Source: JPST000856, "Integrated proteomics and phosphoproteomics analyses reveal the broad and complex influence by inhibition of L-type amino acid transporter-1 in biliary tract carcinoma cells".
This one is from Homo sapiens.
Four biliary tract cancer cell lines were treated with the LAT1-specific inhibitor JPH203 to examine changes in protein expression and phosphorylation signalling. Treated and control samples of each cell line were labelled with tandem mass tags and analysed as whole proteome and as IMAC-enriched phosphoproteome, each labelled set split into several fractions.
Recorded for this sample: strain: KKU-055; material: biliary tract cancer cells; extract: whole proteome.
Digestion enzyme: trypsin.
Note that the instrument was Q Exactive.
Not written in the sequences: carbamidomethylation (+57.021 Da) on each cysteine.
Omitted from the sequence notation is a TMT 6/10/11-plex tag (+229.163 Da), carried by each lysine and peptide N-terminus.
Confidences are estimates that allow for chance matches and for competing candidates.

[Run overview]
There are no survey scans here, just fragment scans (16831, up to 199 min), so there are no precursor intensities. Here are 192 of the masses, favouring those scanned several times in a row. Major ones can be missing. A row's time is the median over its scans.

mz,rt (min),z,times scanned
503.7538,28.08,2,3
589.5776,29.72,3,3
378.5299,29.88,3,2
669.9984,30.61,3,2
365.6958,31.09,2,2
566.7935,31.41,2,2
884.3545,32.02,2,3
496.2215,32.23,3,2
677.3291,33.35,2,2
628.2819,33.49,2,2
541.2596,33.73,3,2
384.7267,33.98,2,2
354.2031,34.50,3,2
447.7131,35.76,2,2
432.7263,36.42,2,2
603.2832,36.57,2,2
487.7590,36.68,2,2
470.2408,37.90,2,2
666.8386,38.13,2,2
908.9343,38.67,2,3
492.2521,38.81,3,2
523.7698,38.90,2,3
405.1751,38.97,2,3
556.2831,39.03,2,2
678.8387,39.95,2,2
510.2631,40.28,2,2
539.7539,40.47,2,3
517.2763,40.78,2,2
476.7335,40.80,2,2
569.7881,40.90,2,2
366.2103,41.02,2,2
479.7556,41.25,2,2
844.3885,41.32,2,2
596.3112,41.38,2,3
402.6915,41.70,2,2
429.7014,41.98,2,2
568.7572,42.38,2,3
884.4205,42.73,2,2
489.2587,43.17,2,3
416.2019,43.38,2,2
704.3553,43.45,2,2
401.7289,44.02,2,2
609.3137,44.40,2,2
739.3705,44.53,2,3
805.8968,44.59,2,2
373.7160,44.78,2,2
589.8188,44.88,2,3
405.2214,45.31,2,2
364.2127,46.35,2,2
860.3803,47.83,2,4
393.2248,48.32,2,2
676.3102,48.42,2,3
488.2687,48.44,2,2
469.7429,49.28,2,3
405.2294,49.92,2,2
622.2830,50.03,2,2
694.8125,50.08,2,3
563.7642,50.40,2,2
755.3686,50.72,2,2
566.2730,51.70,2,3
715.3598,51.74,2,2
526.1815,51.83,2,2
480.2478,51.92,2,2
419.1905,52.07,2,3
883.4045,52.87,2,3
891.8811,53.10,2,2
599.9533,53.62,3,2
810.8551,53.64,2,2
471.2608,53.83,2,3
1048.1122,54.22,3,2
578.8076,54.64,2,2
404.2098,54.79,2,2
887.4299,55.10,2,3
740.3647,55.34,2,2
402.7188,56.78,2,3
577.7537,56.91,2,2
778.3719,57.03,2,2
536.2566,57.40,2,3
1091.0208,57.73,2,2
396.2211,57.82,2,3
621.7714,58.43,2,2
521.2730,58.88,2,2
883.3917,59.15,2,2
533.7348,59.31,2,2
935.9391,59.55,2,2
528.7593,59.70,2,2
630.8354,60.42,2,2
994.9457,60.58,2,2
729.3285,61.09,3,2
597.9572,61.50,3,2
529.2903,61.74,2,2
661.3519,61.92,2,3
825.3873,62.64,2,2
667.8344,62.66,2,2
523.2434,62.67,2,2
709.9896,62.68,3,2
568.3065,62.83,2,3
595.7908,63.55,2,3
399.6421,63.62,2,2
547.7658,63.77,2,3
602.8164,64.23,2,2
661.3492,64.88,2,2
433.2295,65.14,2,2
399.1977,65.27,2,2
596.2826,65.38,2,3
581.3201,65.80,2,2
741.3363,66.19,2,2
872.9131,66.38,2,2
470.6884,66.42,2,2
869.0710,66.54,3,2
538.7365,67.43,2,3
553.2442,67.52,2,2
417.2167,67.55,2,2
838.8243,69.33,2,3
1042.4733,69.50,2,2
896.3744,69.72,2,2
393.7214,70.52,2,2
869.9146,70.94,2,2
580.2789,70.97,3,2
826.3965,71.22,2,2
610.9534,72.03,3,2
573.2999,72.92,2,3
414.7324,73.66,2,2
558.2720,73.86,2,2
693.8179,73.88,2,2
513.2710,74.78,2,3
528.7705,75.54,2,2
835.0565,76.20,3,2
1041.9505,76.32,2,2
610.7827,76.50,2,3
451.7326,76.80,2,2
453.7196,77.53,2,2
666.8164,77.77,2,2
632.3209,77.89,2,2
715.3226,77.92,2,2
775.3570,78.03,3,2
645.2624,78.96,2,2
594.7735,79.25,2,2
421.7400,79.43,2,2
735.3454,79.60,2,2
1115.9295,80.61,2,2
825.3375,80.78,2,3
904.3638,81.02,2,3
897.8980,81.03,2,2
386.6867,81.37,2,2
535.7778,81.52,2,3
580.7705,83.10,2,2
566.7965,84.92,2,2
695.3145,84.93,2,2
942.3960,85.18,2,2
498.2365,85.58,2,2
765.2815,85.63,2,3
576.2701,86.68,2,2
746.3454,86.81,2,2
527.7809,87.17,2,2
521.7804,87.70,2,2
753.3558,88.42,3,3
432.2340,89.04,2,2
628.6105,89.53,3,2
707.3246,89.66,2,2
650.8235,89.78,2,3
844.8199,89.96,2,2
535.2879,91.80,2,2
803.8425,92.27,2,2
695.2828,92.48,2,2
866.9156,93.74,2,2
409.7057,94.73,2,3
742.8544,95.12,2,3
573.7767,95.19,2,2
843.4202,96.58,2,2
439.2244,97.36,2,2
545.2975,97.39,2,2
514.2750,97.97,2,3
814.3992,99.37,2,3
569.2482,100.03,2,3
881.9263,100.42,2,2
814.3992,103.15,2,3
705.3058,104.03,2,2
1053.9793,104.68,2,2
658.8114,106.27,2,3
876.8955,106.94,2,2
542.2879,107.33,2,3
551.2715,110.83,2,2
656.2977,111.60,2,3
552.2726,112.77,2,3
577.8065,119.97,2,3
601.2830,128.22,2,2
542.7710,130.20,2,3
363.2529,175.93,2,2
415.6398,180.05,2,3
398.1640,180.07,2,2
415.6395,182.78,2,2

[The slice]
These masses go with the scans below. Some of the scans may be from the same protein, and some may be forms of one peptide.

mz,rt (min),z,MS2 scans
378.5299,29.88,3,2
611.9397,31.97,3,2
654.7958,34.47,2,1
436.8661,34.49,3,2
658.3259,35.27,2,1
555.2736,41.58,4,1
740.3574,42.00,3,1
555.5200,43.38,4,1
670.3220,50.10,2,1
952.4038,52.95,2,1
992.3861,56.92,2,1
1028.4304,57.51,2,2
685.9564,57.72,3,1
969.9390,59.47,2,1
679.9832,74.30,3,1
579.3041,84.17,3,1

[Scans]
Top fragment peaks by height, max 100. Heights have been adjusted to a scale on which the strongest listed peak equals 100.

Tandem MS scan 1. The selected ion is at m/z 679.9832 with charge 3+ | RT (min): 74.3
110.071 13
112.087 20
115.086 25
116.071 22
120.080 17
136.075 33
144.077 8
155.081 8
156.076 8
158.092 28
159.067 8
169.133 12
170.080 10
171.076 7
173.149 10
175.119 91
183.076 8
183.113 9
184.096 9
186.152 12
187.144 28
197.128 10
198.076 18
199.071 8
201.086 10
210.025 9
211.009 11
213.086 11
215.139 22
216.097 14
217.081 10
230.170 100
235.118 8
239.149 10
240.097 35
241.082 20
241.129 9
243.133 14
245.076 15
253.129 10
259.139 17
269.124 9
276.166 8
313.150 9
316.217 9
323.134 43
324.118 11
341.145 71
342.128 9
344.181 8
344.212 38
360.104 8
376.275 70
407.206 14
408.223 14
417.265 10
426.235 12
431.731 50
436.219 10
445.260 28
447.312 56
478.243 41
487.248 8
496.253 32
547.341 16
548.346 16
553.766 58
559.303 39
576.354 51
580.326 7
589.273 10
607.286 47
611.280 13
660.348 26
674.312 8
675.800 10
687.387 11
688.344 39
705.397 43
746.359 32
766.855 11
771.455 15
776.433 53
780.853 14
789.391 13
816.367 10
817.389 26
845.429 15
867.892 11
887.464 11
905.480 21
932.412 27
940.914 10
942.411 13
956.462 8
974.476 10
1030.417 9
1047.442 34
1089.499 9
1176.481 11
Peptide call: NTNEEDDEVREAMTR
Confidence: secure
Source protein: Double-strand break repair protein MRE11 (MRE11, P49959)
Peak labels: 230.170 whole tag, 175.119 y1+, 553.766 y9++, 431.731 y7++, 607.286 y5+, 478.243 y4+, 688.344 b4+, 559.303 b3+, 344.212 b1+, 1047.442 b7+, 746.359 y6-NH3+, 496.253 y8++, 445.260 b2+, 158.092 y1-NH3+, 932.412 b6+, 660.348 a4+, 817.389 b5+, 112.087 imm R-NH3, 259.139 y2-NH3+, 845.429 y7-NH3+, 407.206 y3+, 780.853 b11++, 611.280 y10++, 789.391 a5+, 1176.481 b8+, 974.476 y8-NH3+, 675.800 y11++, 417.265 a2+, 589.273 y5-H2O+, 816.367 b12++, 1089.499 y9-NH3+, 316.217 a1+, 1030.417 b7-NH3+, 276.166 y2+, 360.104 EDD internal, 674.312 prec-NH3+++, 487.248 y8-H2O++

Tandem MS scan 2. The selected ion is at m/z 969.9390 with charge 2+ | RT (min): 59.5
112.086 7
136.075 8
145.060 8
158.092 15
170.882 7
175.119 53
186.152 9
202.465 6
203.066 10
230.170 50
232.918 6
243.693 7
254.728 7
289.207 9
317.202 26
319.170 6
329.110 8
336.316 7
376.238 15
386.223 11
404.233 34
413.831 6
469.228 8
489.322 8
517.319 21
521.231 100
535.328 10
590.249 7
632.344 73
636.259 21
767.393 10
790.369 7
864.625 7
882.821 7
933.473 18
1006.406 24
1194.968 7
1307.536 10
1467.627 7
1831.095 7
Peptide call: SSIN(deam)SVDGESPN(deam)GSSDR
Confidence: secure
Source protein: TBC1 domain family member 23 (TBC1D23, Q9NUY8)
Peak labels: 521.231 y5+, 632.344 b4+, 175.119 y1+, 230.170 whole tag, 404.233 b2+, 317.202 b1+, 1006.406 y10+, 517.319 b3+, 636.259 y6+, 933.473 b7+, 376.238 a2+, 158.092 y1-NH3+, 386.223 b2-H2O+, 1307.536 y13+, 203.066 N(deam)S internal, 289.207 a1+, 489.322 a3+, 145.060 GS internal, 112.086 imm R-NH3

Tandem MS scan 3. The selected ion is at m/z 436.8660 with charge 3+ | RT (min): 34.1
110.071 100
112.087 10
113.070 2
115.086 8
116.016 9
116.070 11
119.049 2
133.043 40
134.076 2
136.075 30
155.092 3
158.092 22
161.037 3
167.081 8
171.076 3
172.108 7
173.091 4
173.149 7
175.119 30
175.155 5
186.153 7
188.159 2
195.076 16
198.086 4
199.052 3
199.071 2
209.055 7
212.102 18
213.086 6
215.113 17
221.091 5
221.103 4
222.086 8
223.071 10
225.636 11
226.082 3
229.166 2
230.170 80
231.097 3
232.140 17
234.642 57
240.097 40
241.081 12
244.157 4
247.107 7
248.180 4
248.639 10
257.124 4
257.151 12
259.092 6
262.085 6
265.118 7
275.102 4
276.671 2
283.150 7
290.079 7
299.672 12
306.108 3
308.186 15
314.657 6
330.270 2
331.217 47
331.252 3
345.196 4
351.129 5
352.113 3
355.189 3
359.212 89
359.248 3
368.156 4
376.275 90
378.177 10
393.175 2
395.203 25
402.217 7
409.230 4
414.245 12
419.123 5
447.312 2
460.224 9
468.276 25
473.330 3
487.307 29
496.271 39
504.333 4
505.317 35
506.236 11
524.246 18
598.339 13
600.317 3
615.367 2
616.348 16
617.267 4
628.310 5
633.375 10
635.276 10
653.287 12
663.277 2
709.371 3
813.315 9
Peptide call: EHCEEYGR
Confidence: secure
Source protein: RNA-splicing ligase RtcB homolog (RTCB, Q9Y3I0)
Peak labels: 110.071 imm H, 359.212 b1+, 230.170 whole tag, 331.217 a1+, 133.043 imm C(cam), 496.271 b2+, 136.075 imm Y, 175.119 y1+, 468.276 a2+, 395.203 y3+, 158.092 y1-NH3+, 524.246 y4+, 215.113 y2-NH3+, 232.140 y2+, 653.287 y5+, 506.236 y4-H2O+, 248.639 b2++, 112.087 imm R-NH3, 635.276 y5-H2O+, 378.177 y3-NH3+, 813.315 y6+, 419.123 CEE internal, 628.310 a3+, 393.175 b4++

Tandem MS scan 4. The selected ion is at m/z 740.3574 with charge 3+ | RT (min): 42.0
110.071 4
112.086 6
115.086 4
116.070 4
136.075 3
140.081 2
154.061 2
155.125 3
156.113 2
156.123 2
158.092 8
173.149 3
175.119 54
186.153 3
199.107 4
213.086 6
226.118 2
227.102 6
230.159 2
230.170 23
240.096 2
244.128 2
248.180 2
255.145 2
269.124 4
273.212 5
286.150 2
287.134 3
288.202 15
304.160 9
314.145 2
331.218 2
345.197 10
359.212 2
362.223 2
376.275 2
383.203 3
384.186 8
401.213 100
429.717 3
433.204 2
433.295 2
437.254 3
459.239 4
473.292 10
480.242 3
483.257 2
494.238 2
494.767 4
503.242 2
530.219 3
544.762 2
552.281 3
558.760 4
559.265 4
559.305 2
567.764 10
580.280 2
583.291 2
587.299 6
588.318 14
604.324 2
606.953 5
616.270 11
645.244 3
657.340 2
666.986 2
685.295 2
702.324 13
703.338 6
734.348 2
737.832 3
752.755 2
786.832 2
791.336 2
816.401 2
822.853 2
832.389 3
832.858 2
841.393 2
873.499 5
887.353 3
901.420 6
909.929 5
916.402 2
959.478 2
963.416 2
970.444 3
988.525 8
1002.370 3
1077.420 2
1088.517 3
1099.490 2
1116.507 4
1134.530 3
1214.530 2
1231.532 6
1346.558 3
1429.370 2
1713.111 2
Peptide call: DNQDREEN(deam)DKDPER
Confidence: secure
Source protein: Eukaryotic translation initiation factor 3 subunit A (EIF3A, Q14152)
Peak labels: 401.213 y3+, 175.119 y1+, 230.170 whole tag, 588.318 N(deam)DK internal, 702.324 b4+, 616.270 b8++, 473.292 DK internal, 345.197 b1+, 304.160 y2+, 384.186 y3-NH3+, 158.092 y1-NH3+, 988.525 y6+, 227.102 PE internal, 112.086 imm R-NH3, 901.420 b11-NH3++, 1231.532 b8+, 587.299 b3+, 213.086 DP internal, 909.929 b11++, 873.499 y5+, 494.767 y6++, 459.239 b2+, 559.265 b7++ 13C, 1116.507 b7+, 199.107 PE-CO internal, 558.760 b7++, 383.203 y3-H2O+, 1088.517 a7+, 287.134 y2-NH3+, 437.254 y5++, 1346.558 b9+, 530.219 DREE internal, 552.281 y7++, 429.717 b5++, 970.444 b6-NH3+, 734.348 prec-H2O+++, 841.393 b5-NH3+, 286.150 y2-H2O+, 1099.490 b7-NH3+, 494.238 b6++, 685.295 b4-NH3+, 559.305 a3+

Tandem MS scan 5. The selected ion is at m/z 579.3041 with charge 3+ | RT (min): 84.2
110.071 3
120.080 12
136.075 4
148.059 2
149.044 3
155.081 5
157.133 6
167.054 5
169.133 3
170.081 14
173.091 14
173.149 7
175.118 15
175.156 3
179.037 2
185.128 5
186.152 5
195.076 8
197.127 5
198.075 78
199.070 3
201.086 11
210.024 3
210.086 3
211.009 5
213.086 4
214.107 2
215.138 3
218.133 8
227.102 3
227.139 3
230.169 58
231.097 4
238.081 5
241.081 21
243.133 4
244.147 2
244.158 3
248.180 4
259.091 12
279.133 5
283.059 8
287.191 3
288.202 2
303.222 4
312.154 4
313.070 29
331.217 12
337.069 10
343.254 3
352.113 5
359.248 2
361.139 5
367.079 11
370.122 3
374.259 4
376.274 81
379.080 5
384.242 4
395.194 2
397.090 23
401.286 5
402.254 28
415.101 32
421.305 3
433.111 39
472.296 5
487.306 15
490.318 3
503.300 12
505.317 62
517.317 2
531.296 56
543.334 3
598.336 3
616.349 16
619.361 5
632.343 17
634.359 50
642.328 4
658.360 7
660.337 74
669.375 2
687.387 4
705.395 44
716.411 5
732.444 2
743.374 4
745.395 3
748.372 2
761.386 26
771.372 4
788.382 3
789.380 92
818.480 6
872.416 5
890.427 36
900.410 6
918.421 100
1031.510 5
Peptide call: TAEEEELAEEK
Confidence: secure
Source protein: Nucleolar protein 8 (NOL8, Q76FK4)
Peak labels: 918.421 b6+, 789.380 b5+, 376.274 y1+, 660.337 b4+, 505.317 y2+, 230.169 whole tag, 531.296 b3+, 634.359 y3+, 705.395 y4+, 890.427 a6+, 402.254 b2+, 761.386 a5+, 241.081 EE-H2O internal, 632.343 a4+, 616.349 y3-H2O+, 487.306 y2-H2O+, 173.091 AE-CO internal, 331.217 b1+, 503.300 a3+, 259.091 EE internal, 201.086 AE internal, 900.410 b6-H2O+, 818.480 y5+, 157.133 LA-CO internal, 1031.510 b7+, 185.128 LA internal, 231.097 EE-CO internal, 642.328 b4-H2O+, 687.387 y4-H2O+, 771.372 b5-H2O+, 303.222 a1+, 374.259 a2+, 243.133 EL internal, 384.242 b2-H2O+, 215.138 EL-CO internal, 244.158 y2-H2O++, 359.248 y1-NH3+

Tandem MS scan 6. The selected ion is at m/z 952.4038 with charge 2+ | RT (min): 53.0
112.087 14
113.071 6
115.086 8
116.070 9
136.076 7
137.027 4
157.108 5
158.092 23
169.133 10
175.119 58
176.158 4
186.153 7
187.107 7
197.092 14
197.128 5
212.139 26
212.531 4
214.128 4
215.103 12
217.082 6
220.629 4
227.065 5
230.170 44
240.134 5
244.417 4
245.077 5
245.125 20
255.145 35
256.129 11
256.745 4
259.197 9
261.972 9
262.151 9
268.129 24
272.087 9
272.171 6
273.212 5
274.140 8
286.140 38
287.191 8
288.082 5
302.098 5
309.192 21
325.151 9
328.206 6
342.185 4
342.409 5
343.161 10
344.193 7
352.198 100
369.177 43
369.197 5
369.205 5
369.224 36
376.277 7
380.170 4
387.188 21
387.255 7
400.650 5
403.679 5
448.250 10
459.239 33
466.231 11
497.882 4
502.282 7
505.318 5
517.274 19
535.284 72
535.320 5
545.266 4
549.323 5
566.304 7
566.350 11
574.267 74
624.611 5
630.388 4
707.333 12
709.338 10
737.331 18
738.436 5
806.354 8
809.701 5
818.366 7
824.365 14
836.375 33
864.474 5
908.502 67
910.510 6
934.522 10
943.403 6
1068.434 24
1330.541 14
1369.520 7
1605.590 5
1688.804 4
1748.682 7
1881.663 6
Peptide call: GGDDYSEDEGDSSVSR
Confidence: secure
Source protein: HAUS augmin-like complex subunit 7 (HAUS7, Q99871)
Peak labels: 574.267 b4+, 535.284 y5+, 175.119 y1+, 230.170 whole tag, 459.239 b3+, 836.375 y8+, 1068.434 b8+, 158.092 y1-NH3+, 245.125 y2-NH3+, 517.274 y5-H2O+, 737.331 b5+, 1330.541 y12+, 824.365 b6+, 112.087 imm R-NH3, 707.333 y7+, 256.129 SSV-H2O internal, 709.338 a5+, 448.250 y4+, 262.151 y2+, 259.197 a1+, 274.140 SSV internal, 806.354 b6-H2O+, 287.191 b1+, 344.193 y3-NH3+, 1369.520 b11+, 136.076 imm Y, 818.366 y8-H2O+, 943.403 prec-H2O++, 157.108 y1-H2O+, 302.098 DEG internal, 288.082 GDD internal

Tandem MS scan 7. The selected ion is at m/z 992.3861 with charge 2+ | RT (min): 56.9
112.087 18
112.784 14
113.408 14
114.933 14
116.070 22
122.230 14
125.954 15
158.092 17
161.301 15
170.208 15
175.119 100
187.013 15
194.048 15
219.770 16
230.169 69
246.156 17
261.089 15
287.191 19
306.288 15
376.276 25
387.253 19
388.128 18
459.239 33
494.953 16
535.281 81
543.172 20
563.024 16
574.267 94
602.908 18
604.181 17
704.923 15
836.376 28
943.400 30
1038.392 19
Compared with scan 6, this peptide measures about 79.96 Da heavier. The peaks in common include scan 6's b1+, b3+, b4+, y1+, y5+ and y8+.
Peptide call: GGDDYS(ph)EDEGDSSVSR
Confidence: uncertain
Close rivals: GGDDY(ph)SEDEGDSSVSR (outside chance)
Same sequence; the site is what is uncertain.
Source protein: HAUS augmin-like complex subunit 7 (HAUS7, Q99871)
Peak labels (best match): 175.119 y1+, 574.267 b4+, 535.281 y5+, 230.169 whole tag, 459.239 b3+, 943.400 prec-H3PO4++, 836.376 y8+, 287.191 b1+, 112.087 imm R-NH3, 158.092 y1-NH3+

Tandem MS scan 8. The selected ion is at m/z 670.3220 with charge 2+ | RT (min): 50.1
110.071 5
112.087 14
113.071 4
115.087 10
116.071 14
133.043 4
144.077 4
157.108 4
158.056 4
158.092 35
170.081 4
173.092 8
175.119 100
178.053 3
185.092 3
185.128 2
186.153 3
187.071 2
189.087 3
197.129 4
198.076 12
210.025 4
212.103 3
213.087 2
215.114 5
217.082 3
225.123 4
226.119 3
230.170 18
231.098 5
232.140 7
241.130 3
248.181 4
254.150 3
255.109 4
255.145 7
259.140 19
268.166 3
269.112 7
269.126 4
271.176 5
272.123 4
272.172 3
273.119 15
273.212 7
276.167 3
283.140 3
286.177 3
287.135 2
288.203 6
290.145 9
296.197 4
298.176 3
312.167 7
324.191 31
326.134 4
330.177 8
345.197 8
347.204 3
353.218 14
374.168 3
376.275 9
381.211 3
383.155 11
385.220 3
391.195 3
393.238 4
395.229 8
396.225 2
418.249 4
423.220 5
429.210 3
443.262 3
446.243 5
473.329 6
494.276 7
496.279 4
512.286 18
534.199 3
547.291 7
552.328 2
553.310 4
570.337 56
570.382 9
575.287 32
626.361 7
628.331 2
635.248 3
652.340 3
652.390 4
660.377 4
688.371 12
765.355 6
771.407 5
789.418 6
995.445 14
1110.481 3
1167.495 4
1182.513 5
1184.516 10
Peptide call: DTEITCSER
Confidence: secure
Source protein: Epithelial cell adhesion molecule (EPCAM, P16422)
Peak labels: 175.119 y1+, 158.092 y1-NH3+, 575.287 b3+, 230.170 whole tag, 995.445 y8+, 112.087 imm R-NH3, 688.371 b4+, 345.197 b1+, 547.291 a3+, 765.355 y6+, 789.418 b5+, 771.407 b5-H2O+, 446.243 b2+, 660.377 a4+, 157.108 y1-H2O+, 418.249 a2+, 133.043 imm C(cam), 534.199 y4-NH3+, 635.248 y5-NH3+, 391.195 y3+, 374.168 y3-NH3+, 287.135 y2-NH3+

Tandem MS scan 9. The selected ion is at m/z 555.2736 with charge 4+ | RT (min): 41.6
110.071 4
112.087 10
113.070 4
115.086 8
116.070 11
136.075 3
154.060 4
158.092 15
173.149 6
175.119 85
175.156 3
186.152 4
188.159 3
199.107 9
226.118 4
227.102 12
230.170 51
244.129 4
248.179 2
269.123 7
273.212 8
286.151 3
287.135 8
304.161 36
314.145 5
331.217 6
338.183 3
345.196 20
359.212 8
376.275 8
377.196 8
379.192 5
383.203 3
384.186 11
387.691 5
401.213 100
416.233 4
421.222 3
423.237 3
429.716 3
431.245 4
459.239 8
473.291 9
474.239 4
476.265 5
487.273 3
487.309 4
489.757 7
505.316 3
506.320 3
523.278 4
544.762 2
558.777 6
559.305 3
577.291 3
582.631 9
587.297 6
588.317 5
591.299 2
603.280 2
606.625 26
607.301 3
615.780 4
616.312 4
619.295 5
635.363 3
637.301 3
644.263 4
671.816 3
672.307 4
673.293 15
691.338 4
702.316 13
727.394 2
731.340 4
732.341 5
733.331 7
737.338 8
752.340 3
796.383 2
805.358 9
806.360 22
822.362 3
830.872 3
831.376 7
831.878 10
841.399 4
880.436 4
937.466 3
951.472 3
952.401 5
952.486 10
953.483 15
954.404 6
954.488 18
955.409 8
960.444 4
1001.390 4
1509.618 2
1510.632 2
Relative to scan 4, the neutral mass is about 0.99 Da lighter. The peaks in common include scan 4's b1+, b2+, b3+, b5++, y1+, y2+ and y3+. Moved by the same mass, divided by the ion's charge: scan 4's b8++ to 615.780.
Peptide call: DNQDREENDKDPER
Confidence: secure
Source protein: Eukaryotic translation initiation factor 3 subunit A (EIF3A, Q14152)
Peak labels: 401.213 y3+, 175.119 y1+, 230.170 whole tag, 304.161 y2+, 606.625 b11+++, 345.196 b1+, 673.293 b9++, 158.092 y1-NH3+, 227.102 PE internal, 384.186 y3-NH3+, 112.087 imm R-NH3, 473.291 DK internal, 199.107 PE-CO internal, 287.135 y2-NH3+, 459.239 b2+, 587.297 b3+, 588.317 DKD internal, 615.780 b8++, 431.245 a2+, 841.399 b5-NH3+, 616.312 y8++, 559.305 a3+, 383.203 y3-H2O+, 607.301 y8-H2O++, 429.716 b5++, 286.151 y2-H2O+

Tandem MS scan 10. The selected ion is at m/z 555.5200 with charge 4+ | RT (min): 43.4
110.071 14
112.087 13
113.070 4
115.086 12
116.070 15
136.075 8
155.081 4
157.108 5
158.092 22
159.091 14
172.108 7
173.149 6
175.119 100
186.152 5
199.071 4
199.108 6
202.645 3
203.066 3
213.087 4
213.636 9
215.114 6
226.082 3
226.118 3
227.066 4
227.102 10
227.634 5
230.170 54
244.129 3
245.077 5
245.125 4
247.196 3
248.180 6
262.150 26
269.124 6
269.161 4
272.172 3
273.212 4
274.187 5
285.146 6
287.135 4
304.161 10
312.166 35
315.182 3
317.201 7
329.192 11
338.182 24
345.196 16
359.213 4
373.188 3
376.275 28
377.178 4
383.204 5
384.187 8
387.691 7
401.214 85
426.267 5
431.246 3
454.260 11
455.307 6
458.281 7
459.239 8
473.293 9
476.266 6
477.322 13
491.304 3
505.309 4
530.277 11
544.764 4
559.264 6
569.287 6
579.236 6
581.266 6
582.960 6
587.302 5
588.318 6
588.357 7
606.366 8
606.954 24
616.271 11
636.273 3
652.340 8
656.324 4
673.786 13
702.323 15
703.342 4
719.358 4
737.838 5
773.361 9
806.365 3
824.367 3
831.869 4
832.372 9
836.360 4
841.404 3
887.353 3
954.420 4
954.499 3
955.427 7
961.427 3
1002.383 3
The same neutral mass as scan 4, at another charge. The peaks in common include scan 4's b1+, b2+, b3+, b4+, b8++, y1+, y2+ and y3+.
Peptide call: DNQDREEN(deam)DKDPER
Confidence: probable
Source protein: Eukaryotic translation initiation factor 3 subunit A (EIF3A, Q14152)
Peak labels: 175.119 y1+, 401.214 y3+, 230.170 whole tag, 606.954 b11+++, 158.092 y1-NH3+, 345.196 b1+, 702.323 b4+, 673.786 b9++, 112.087 imm R-NH3, 616.271 b8++, 304.161 y2+, 459.239 b2+, 384.187 y3-NH3+, 317.201 a1+, 588.318 N(deam)DK internal, 569.287 b3-H2O+, 157.108 y1-H2O+, 383.204 y3-H2O+, 587.302 b3+, 287.135 y2-NH3+, 703.342 N(deam)DKD internal, 841.404 b5-NH3+, 431.246 a2+

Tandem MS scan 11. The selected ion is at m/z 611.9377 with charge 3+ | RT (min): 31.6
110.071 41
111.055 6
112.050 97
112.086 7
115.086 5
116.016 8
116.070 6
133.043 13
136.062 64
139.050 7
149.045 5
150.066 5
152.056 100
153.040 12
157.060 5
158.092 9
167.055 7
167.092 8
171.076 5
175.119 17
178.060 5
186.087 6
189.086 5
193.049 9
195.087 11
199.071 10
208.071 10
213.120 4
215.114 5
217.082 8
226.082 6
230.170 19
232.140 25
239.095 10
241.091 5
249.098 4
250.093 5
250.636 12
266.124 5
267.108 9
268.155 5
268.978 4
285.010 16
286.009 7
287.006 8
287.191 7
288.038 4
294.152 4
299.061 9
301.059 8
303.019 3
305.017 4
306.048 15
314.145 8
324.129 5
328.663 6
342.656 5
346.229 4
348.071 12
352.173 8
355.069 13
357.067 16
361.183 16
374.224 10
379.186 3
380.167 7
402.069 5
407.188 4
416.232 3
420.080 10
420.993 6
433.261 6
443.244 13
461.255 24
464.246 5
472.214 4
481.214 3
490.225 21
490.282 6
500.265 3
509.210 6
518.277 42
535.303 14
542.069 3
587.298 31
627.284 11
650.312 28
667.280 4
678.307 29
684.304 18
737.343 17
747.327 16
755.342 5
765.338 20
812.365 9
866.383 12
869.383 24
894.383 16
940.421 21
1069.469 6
Peptide call: GSSGCSEAGGAGHEEGR
Confidence: secure
Source protein: (E3-independent) E2 ubiquitin-conjugating enzyme (UBE2O, Q9C0C9)
Peak labels: 518.277 b4+, 110.071 imm H, 678.307 b5+, 650.312 a5+, 232.140 y2+, 869.383 y9+, 461.255 b3+, 490.225 y4+, 940.421 y10+, 765.338 b6+, 230.170 whole tag, 684.304 y6+, 175.119 y1+, 737.343 a6+, 747.327 b6-H2O+, 361.183 y3+, 894.383 b7+, 443.244 b3-H2O+, 133.043 imm C(cam), 866.383 a7+, 627.284 y5+, 374.224 b2+, 158.092 y1-NH3+, 812.365 y8+, 314.145 y5++, 287.191 b1+, 112.086 imm R-NH3, 490.282 a4+, 1069.469 y11+, 433.261 a3+, 186.087 AGG internal, 266.124 AGH internal, 215.114 y2-NH3+, 324.129 GHE internal, 755.342 y7+, 342.656 y6++, 472.214 y4-H2O+, 667.280 y6-NH3+, 346.229 a2+, 500.265 b4-H2O+

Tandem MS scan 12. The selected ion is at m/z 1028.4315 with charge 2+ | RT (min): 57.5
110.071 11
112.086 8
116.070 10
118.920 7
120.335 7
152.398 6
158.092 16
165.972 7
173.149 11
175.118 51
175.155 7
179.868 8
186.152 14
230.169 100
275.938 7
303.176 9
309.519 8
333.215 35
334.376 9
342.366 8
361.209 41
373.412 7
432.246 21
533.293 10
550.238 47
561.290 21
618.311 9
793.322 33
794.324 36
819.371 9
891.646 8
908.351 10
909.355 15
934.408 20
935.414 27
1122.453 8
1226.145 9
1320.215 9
Peptide call: MAEGGSGDVDDAGDCSGAR
Confidence: secure
Source protein: Armadillo repeat-containing X-linked protein 3 (ARMCX3, Q9UH62)
Peak labels: 230.169 whole tag, 175.118 y1+, 550.238 y5+, 361.209 b1+, 333.215 a1+, 793.322 y8+, 432.246 b2+, 561.290 b3+, 934.408 b8+, 158.092 y1-NH3+, 908.351 y9+, 533.293 a3+, 618.311 b4+, 303.176 y3+, 1122.453 y11+, 112.086 imm R-NH3

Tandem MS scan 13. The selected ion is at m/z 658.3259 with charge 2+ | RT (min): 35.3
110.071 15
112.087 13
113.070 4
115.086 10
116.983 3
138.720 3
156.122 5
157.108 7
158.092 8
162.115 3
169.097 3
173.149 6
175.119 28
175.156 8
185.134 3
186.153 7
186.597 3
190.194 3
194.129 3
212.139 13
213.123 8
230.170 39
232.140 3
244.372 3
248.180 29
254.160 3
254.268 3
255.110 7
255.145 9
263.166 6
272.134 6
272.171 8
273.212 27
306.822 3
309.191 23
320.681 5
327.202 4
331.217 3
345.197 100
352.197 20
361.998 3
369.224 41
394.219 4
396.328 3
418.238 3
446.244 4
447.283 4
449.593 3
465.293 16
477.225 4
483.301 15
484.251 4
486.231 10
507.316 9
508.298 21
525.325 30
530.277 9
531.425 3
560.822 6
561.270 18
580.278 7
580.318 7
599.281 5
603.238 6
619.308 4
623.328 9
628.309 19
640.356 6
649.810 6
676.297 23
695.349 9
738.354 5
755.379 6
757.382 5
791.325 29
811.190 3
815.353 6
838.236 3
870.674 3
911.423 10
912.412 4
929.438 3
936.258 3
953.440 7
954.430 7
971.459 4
Peptide call: N(deam)TDDDRPPR
Confidence: secure
Source protein: Eukaryotic translation initiation factor 3 subunit A (EIF3A, Q14152)
Peak labels: 345.197 b1+, 369.224 y3+, 230.170 whole tag, 525.325 y4+, 791.325 b5+, 175.119 y1+, 676.297 b4+, 508.298 y4-NH3+, 352.197 y3-NH3+, 561.270 b3+, 112.087 imm R-NH3, 486.231 y8++, 255.145 y2-NH3+, 507.316 y4-H2O+, 623.328 y5-NH3+, 158.092 y1-NH3+, 272.171 y2+, 954.430 y8-NH3+, 953.440 y8-H2O+, 157.108 y1-H2O+, 640.356 y5+, 263.166 y4++, 272.134 DR internal, 649.810 prec-NH3++, 755.379 y6+, 320.681 y5++, 738.354 y6-NH3+, 446.244 b2+, 477.225 y8-H2O++, 971.459 y8+, 254.160 y2-H2O+

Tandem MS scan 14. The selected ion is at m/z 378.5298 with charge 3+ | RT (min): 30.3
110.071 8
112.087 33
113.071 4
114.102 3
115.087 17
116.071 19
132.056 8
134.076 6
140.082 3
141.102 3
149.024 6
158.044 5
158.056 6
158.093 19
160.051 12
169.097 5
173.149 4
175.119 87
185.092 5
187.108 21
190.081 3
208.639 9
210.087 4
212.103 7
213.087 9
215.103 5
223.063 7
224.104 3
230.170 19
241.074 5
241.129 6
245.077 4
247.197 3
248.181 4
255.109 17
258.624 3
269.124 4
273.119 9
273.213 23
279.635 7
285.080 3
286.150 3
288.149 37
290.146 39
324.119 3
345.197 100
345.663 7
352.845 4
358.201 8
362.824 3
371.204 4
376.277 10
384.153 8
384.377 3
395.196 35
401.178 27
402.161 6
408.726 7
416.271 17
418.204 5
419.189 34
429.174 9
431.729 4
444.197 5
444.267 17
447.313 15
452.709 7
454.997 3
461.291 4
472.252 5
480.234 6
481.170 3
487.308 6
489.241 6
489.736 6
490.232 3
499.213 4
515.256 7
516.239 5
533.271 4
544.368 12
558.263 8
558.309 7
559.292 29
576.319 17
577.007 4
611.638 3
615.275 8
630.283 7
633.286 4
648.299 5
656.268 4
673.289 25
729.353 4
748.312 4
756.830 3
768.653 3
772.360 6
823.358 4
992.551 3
Peptide call: DVDREDR
Confidence: secure
Source protein: Eukaryotic translation initiation factor 3 subunit A (EIF3A, Q14152)
Peak labels: 345.197 b1+, 175.119 y1+, 290.146 y2+, 288.149 y4++, 395.196 y6++, 419.189 y3+, 112.087 imm R-NH3, 559.292 b3+, 401.178 y3-H2O+, 673.289 y5-NH3+, 187.108 VD-CO internal, 158.093 y1-NH3+, 230.170 whole tag, 416.271 a2+, 444.267 b2+, 273.119 y2-NH3+, 558.263 y4-NH3+, 358.201 b4++, 279.635 y4-NH3++, 345.663 y5++, 480.234 b6++, 402.161 y3-NH3+, 772.360 y6-NH3+, 215.103 VD internal, 371.204 VDR internal, 245.077 ED internal, 286.150 RE internal

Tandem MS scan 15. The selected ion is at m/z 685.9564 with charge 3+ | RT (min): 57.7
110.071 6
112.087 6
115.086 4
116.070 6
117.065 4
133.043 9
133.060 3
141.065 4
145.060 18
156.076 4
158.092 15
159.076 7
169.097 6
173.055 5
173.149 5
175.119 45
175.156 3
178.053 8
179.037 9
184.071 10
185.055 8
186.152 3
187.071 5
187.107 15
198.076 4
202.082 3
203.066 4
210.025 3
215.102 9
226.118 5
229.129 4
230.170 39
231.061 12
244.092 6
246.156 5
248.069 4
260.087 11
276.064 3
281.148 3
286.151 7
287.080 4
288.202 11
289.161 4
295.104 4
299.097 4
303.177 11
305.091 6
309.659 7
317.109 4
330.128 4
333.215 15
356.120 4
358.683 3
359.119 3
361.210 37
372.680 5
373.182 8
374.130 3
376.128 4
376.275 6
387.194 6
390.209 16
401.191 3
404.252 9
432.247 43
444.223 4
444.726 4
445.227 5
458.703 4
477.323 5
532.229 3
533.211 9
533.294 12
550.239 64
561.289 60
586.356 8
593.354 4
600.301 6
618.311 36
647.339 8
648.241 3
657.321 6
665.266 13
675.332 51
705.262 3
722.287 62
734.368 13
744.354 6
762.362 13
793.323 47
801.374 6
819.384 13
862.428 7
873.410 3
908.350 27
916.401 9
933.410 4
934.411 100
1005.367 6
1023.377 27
Same neutral mass as scan 12, in a different charge state and at about the same time. The peaks in common include that scan's b3+, b4+, b8+, y1+, y3+, y5+, y8+ and y9+.
Peptide call: MAEGGSGDVDDAGDCSGAR
Confidence: secure
Source protein: Armadillo repeat-containing X-linked protein 3 (ARMCX3, Q9UH62)
Peak labels: 934.411 b8+, 550.239 y5+, 722.287 y7+, 561.289 b3+, 675.332 b5+, 793.323 y8+, 175.119 y1+, 432.247 b2+, 230.170 whole tag, 361.210 b1+, 618.311 b4+, 1023.377 y10+, 908.350 y9+, 145.060 GS internal, 390.209 y4+, 187.107 DV-CO internal, 158.092 y1-NH3+, 333.215 a1+, 734.368 a6+, 819.384 b7+, 762.362 b6+, 665.266 y6+, 231.061 DD internal, 533.294 a3+, 260.087 SGD internal, 303.177 y3+, 184.071 GGS-H2O internal, 916.401 b8-H2O+, 133.043 imm C(cam), 533.211 y5-NH3+, 404.252 a2+, 215.102 DV internal, 647.339 a5+, 373.182 y4-NH3+, 159.076 EG-CO internal, 286.151 y3-NH3+, 1005.367 y10-H2O+, 744.354 b6-H2O+, 657.321 b5-H2O+, 801.374 b7-H2O+, 244.092 EGG internal, 112.087 imm R-NH3, 600.301 b4-H2O+, 305.091 CSG internal, 246.156 y2+, 173.055 GD internal, 187.071 EG internal, 330.128 DVD internal, 203.066 DD-CO internal, 117.065 GS-CO internal, 287.080 CSG-H2O internal, 248.069 CS internal, 229.129 y2-NH3+, 376.128 CSGA internal, 317.109 GSGD internal, 359.119 DDAG internal, 648.241 y6-NH3+, 705.262 y7-NH3+, 202.082 GGS internal, 532.229 y5-H2O+, 276.064 DC internal

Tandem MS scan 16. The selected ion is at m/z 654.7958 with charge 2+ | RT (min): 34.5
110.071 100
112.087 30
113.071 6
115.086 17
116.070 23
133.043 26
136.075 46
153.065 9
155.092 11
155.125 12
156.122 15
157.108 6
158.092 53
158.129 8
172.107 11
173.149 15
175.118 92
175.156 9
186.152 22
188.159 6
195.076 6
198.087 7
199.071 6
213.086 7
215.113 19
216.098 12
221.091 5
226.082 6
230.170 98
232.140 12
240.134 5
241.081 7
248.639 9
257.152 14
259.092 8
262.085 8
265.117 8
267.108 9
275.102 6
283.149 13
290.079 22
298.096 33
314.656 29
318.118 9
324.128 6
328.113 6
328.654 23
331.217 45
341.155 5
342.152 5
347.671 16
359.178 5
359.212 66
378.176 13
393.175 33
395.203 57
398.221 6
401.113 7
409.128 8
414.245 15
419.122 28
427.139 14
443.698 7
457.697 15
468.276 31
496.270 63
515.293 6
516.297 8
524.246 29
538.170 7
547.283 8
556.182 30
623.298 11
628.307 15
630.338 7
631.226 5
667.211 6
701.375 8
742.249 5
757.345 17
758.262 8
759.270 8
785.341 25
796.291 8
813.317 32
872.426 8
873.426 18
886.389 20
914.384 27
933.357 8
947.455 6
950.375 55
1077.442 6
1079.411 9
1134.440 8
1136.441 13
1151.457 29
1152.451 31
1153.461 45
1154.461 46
The same neutral mass as scan 3, at another charge and at about the same time. The peaks in common include that scan's b1+, b2+, b4++, y1+, y2+, y3+, y4+ and y6+.
Peptide call: EHCEEYGR
Confidence: secure
Source protein: RNA-splicing ligase RtcB homolog (RTCB, Q9Y3I0)
Peak labels: 110.071 imm H, 230.170 whole tag, 175.118 y1+, 359.212 b1+, 496.270 b2+, 395.203 y3+, 950.375 y7+, 158.092 y1-NH3+, 136.075 imm Y, 331.217 a1+, 393.175 b4++, 298.096 HC internal, 813.317 y6+, 468.276 a2+, 556.182 HCEE internal, 112.087 imm R-NH3, 524.246 y4+, 419.122 CEE internal, 914.384 b5+, 133.043 imm C(cam), 785.341 b4+, 290.079 CE internal, 886.389 a5+, 215.113 y2-NH3+, 757.345 a4+, 457.697 b5++, 628.307 a3+, 427.139 HCE internal, 378.176 y3-NH3+, 232.140 y2+, 796.291 y6-NH3+, 409.128 HCE-H2O internal, 933.357 y7-NH3+, 262.085 CE-CO internal, 259.092 EE internal, 241.081 EE-H2O internal, 401.113 CEE-H2O internal, 1077.442 b6+, 157.108 y1-H2O+, 221.091 YG internal

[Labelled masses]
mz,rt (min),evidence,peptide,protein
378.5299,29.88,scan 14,DVDREDR,EIF3A
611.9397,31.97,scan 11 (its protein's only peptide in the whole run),GSSGCSEAGGAGHEEGR,UBE2O (rests on one peptide)
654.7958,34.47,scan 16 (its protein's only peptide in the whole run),EHCEEYGR,RTCB (rests on one peptide)
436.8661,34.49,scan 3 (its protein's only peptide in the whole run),EHCEEYGR,RTCB (rests on one peptide)
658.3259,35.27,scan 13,N(deam)TDDDRPPR,EIF3A
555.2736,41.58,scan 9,DNQDREENDKDPER,EIF3A
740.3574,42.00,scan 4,DNQDREEN(deam)DKDPER,EIF3A
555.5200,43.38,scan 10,DNQDREEN(deam)DKDPER,EIF3A
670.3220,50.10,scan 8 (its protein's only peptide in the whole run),DTEITCSER,EPCAM (rests on one peptide)
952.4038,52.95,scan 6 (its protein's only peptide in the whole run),GGDDYSEDEGDSSVSR,HAUS7 (rests on one peptide)
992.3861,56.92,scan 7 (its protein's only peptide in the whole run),GGDDYS(ph)EDEGDSSVSR (site uncertain),HAUS7 (rests on one peptide)
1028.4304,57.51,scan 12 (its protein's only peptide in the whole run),MAEGGSGDVDDAGDCSGAR,ARMCX3 (rests on one peptide)
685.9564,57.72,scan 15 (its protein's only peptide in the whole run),MAEGGSGDVDDAGDCSGAR,ARMCX3 (rests on one peptide)
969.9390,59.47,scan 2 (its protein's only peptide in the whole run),SSIN(deam)SVDGESPN(deam)GSSDR,TBC1D23 (rests on one peptide)
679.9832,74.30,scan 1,NTNEEDDEVREAMTR,MRE11
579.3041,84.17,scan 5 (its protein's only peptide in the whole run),TAEEEELAEEK,NOL8 (rests on one peptide)

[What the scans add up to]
- Scans 4, 9, 10, 13 and 14: 3 peptides of Eukaryotic translation initiation factor 3 subunit A (EIF3A, Q14152). These scans cover residues 991-999, 1212-1225 and 1232-1238 of its 1382 residues.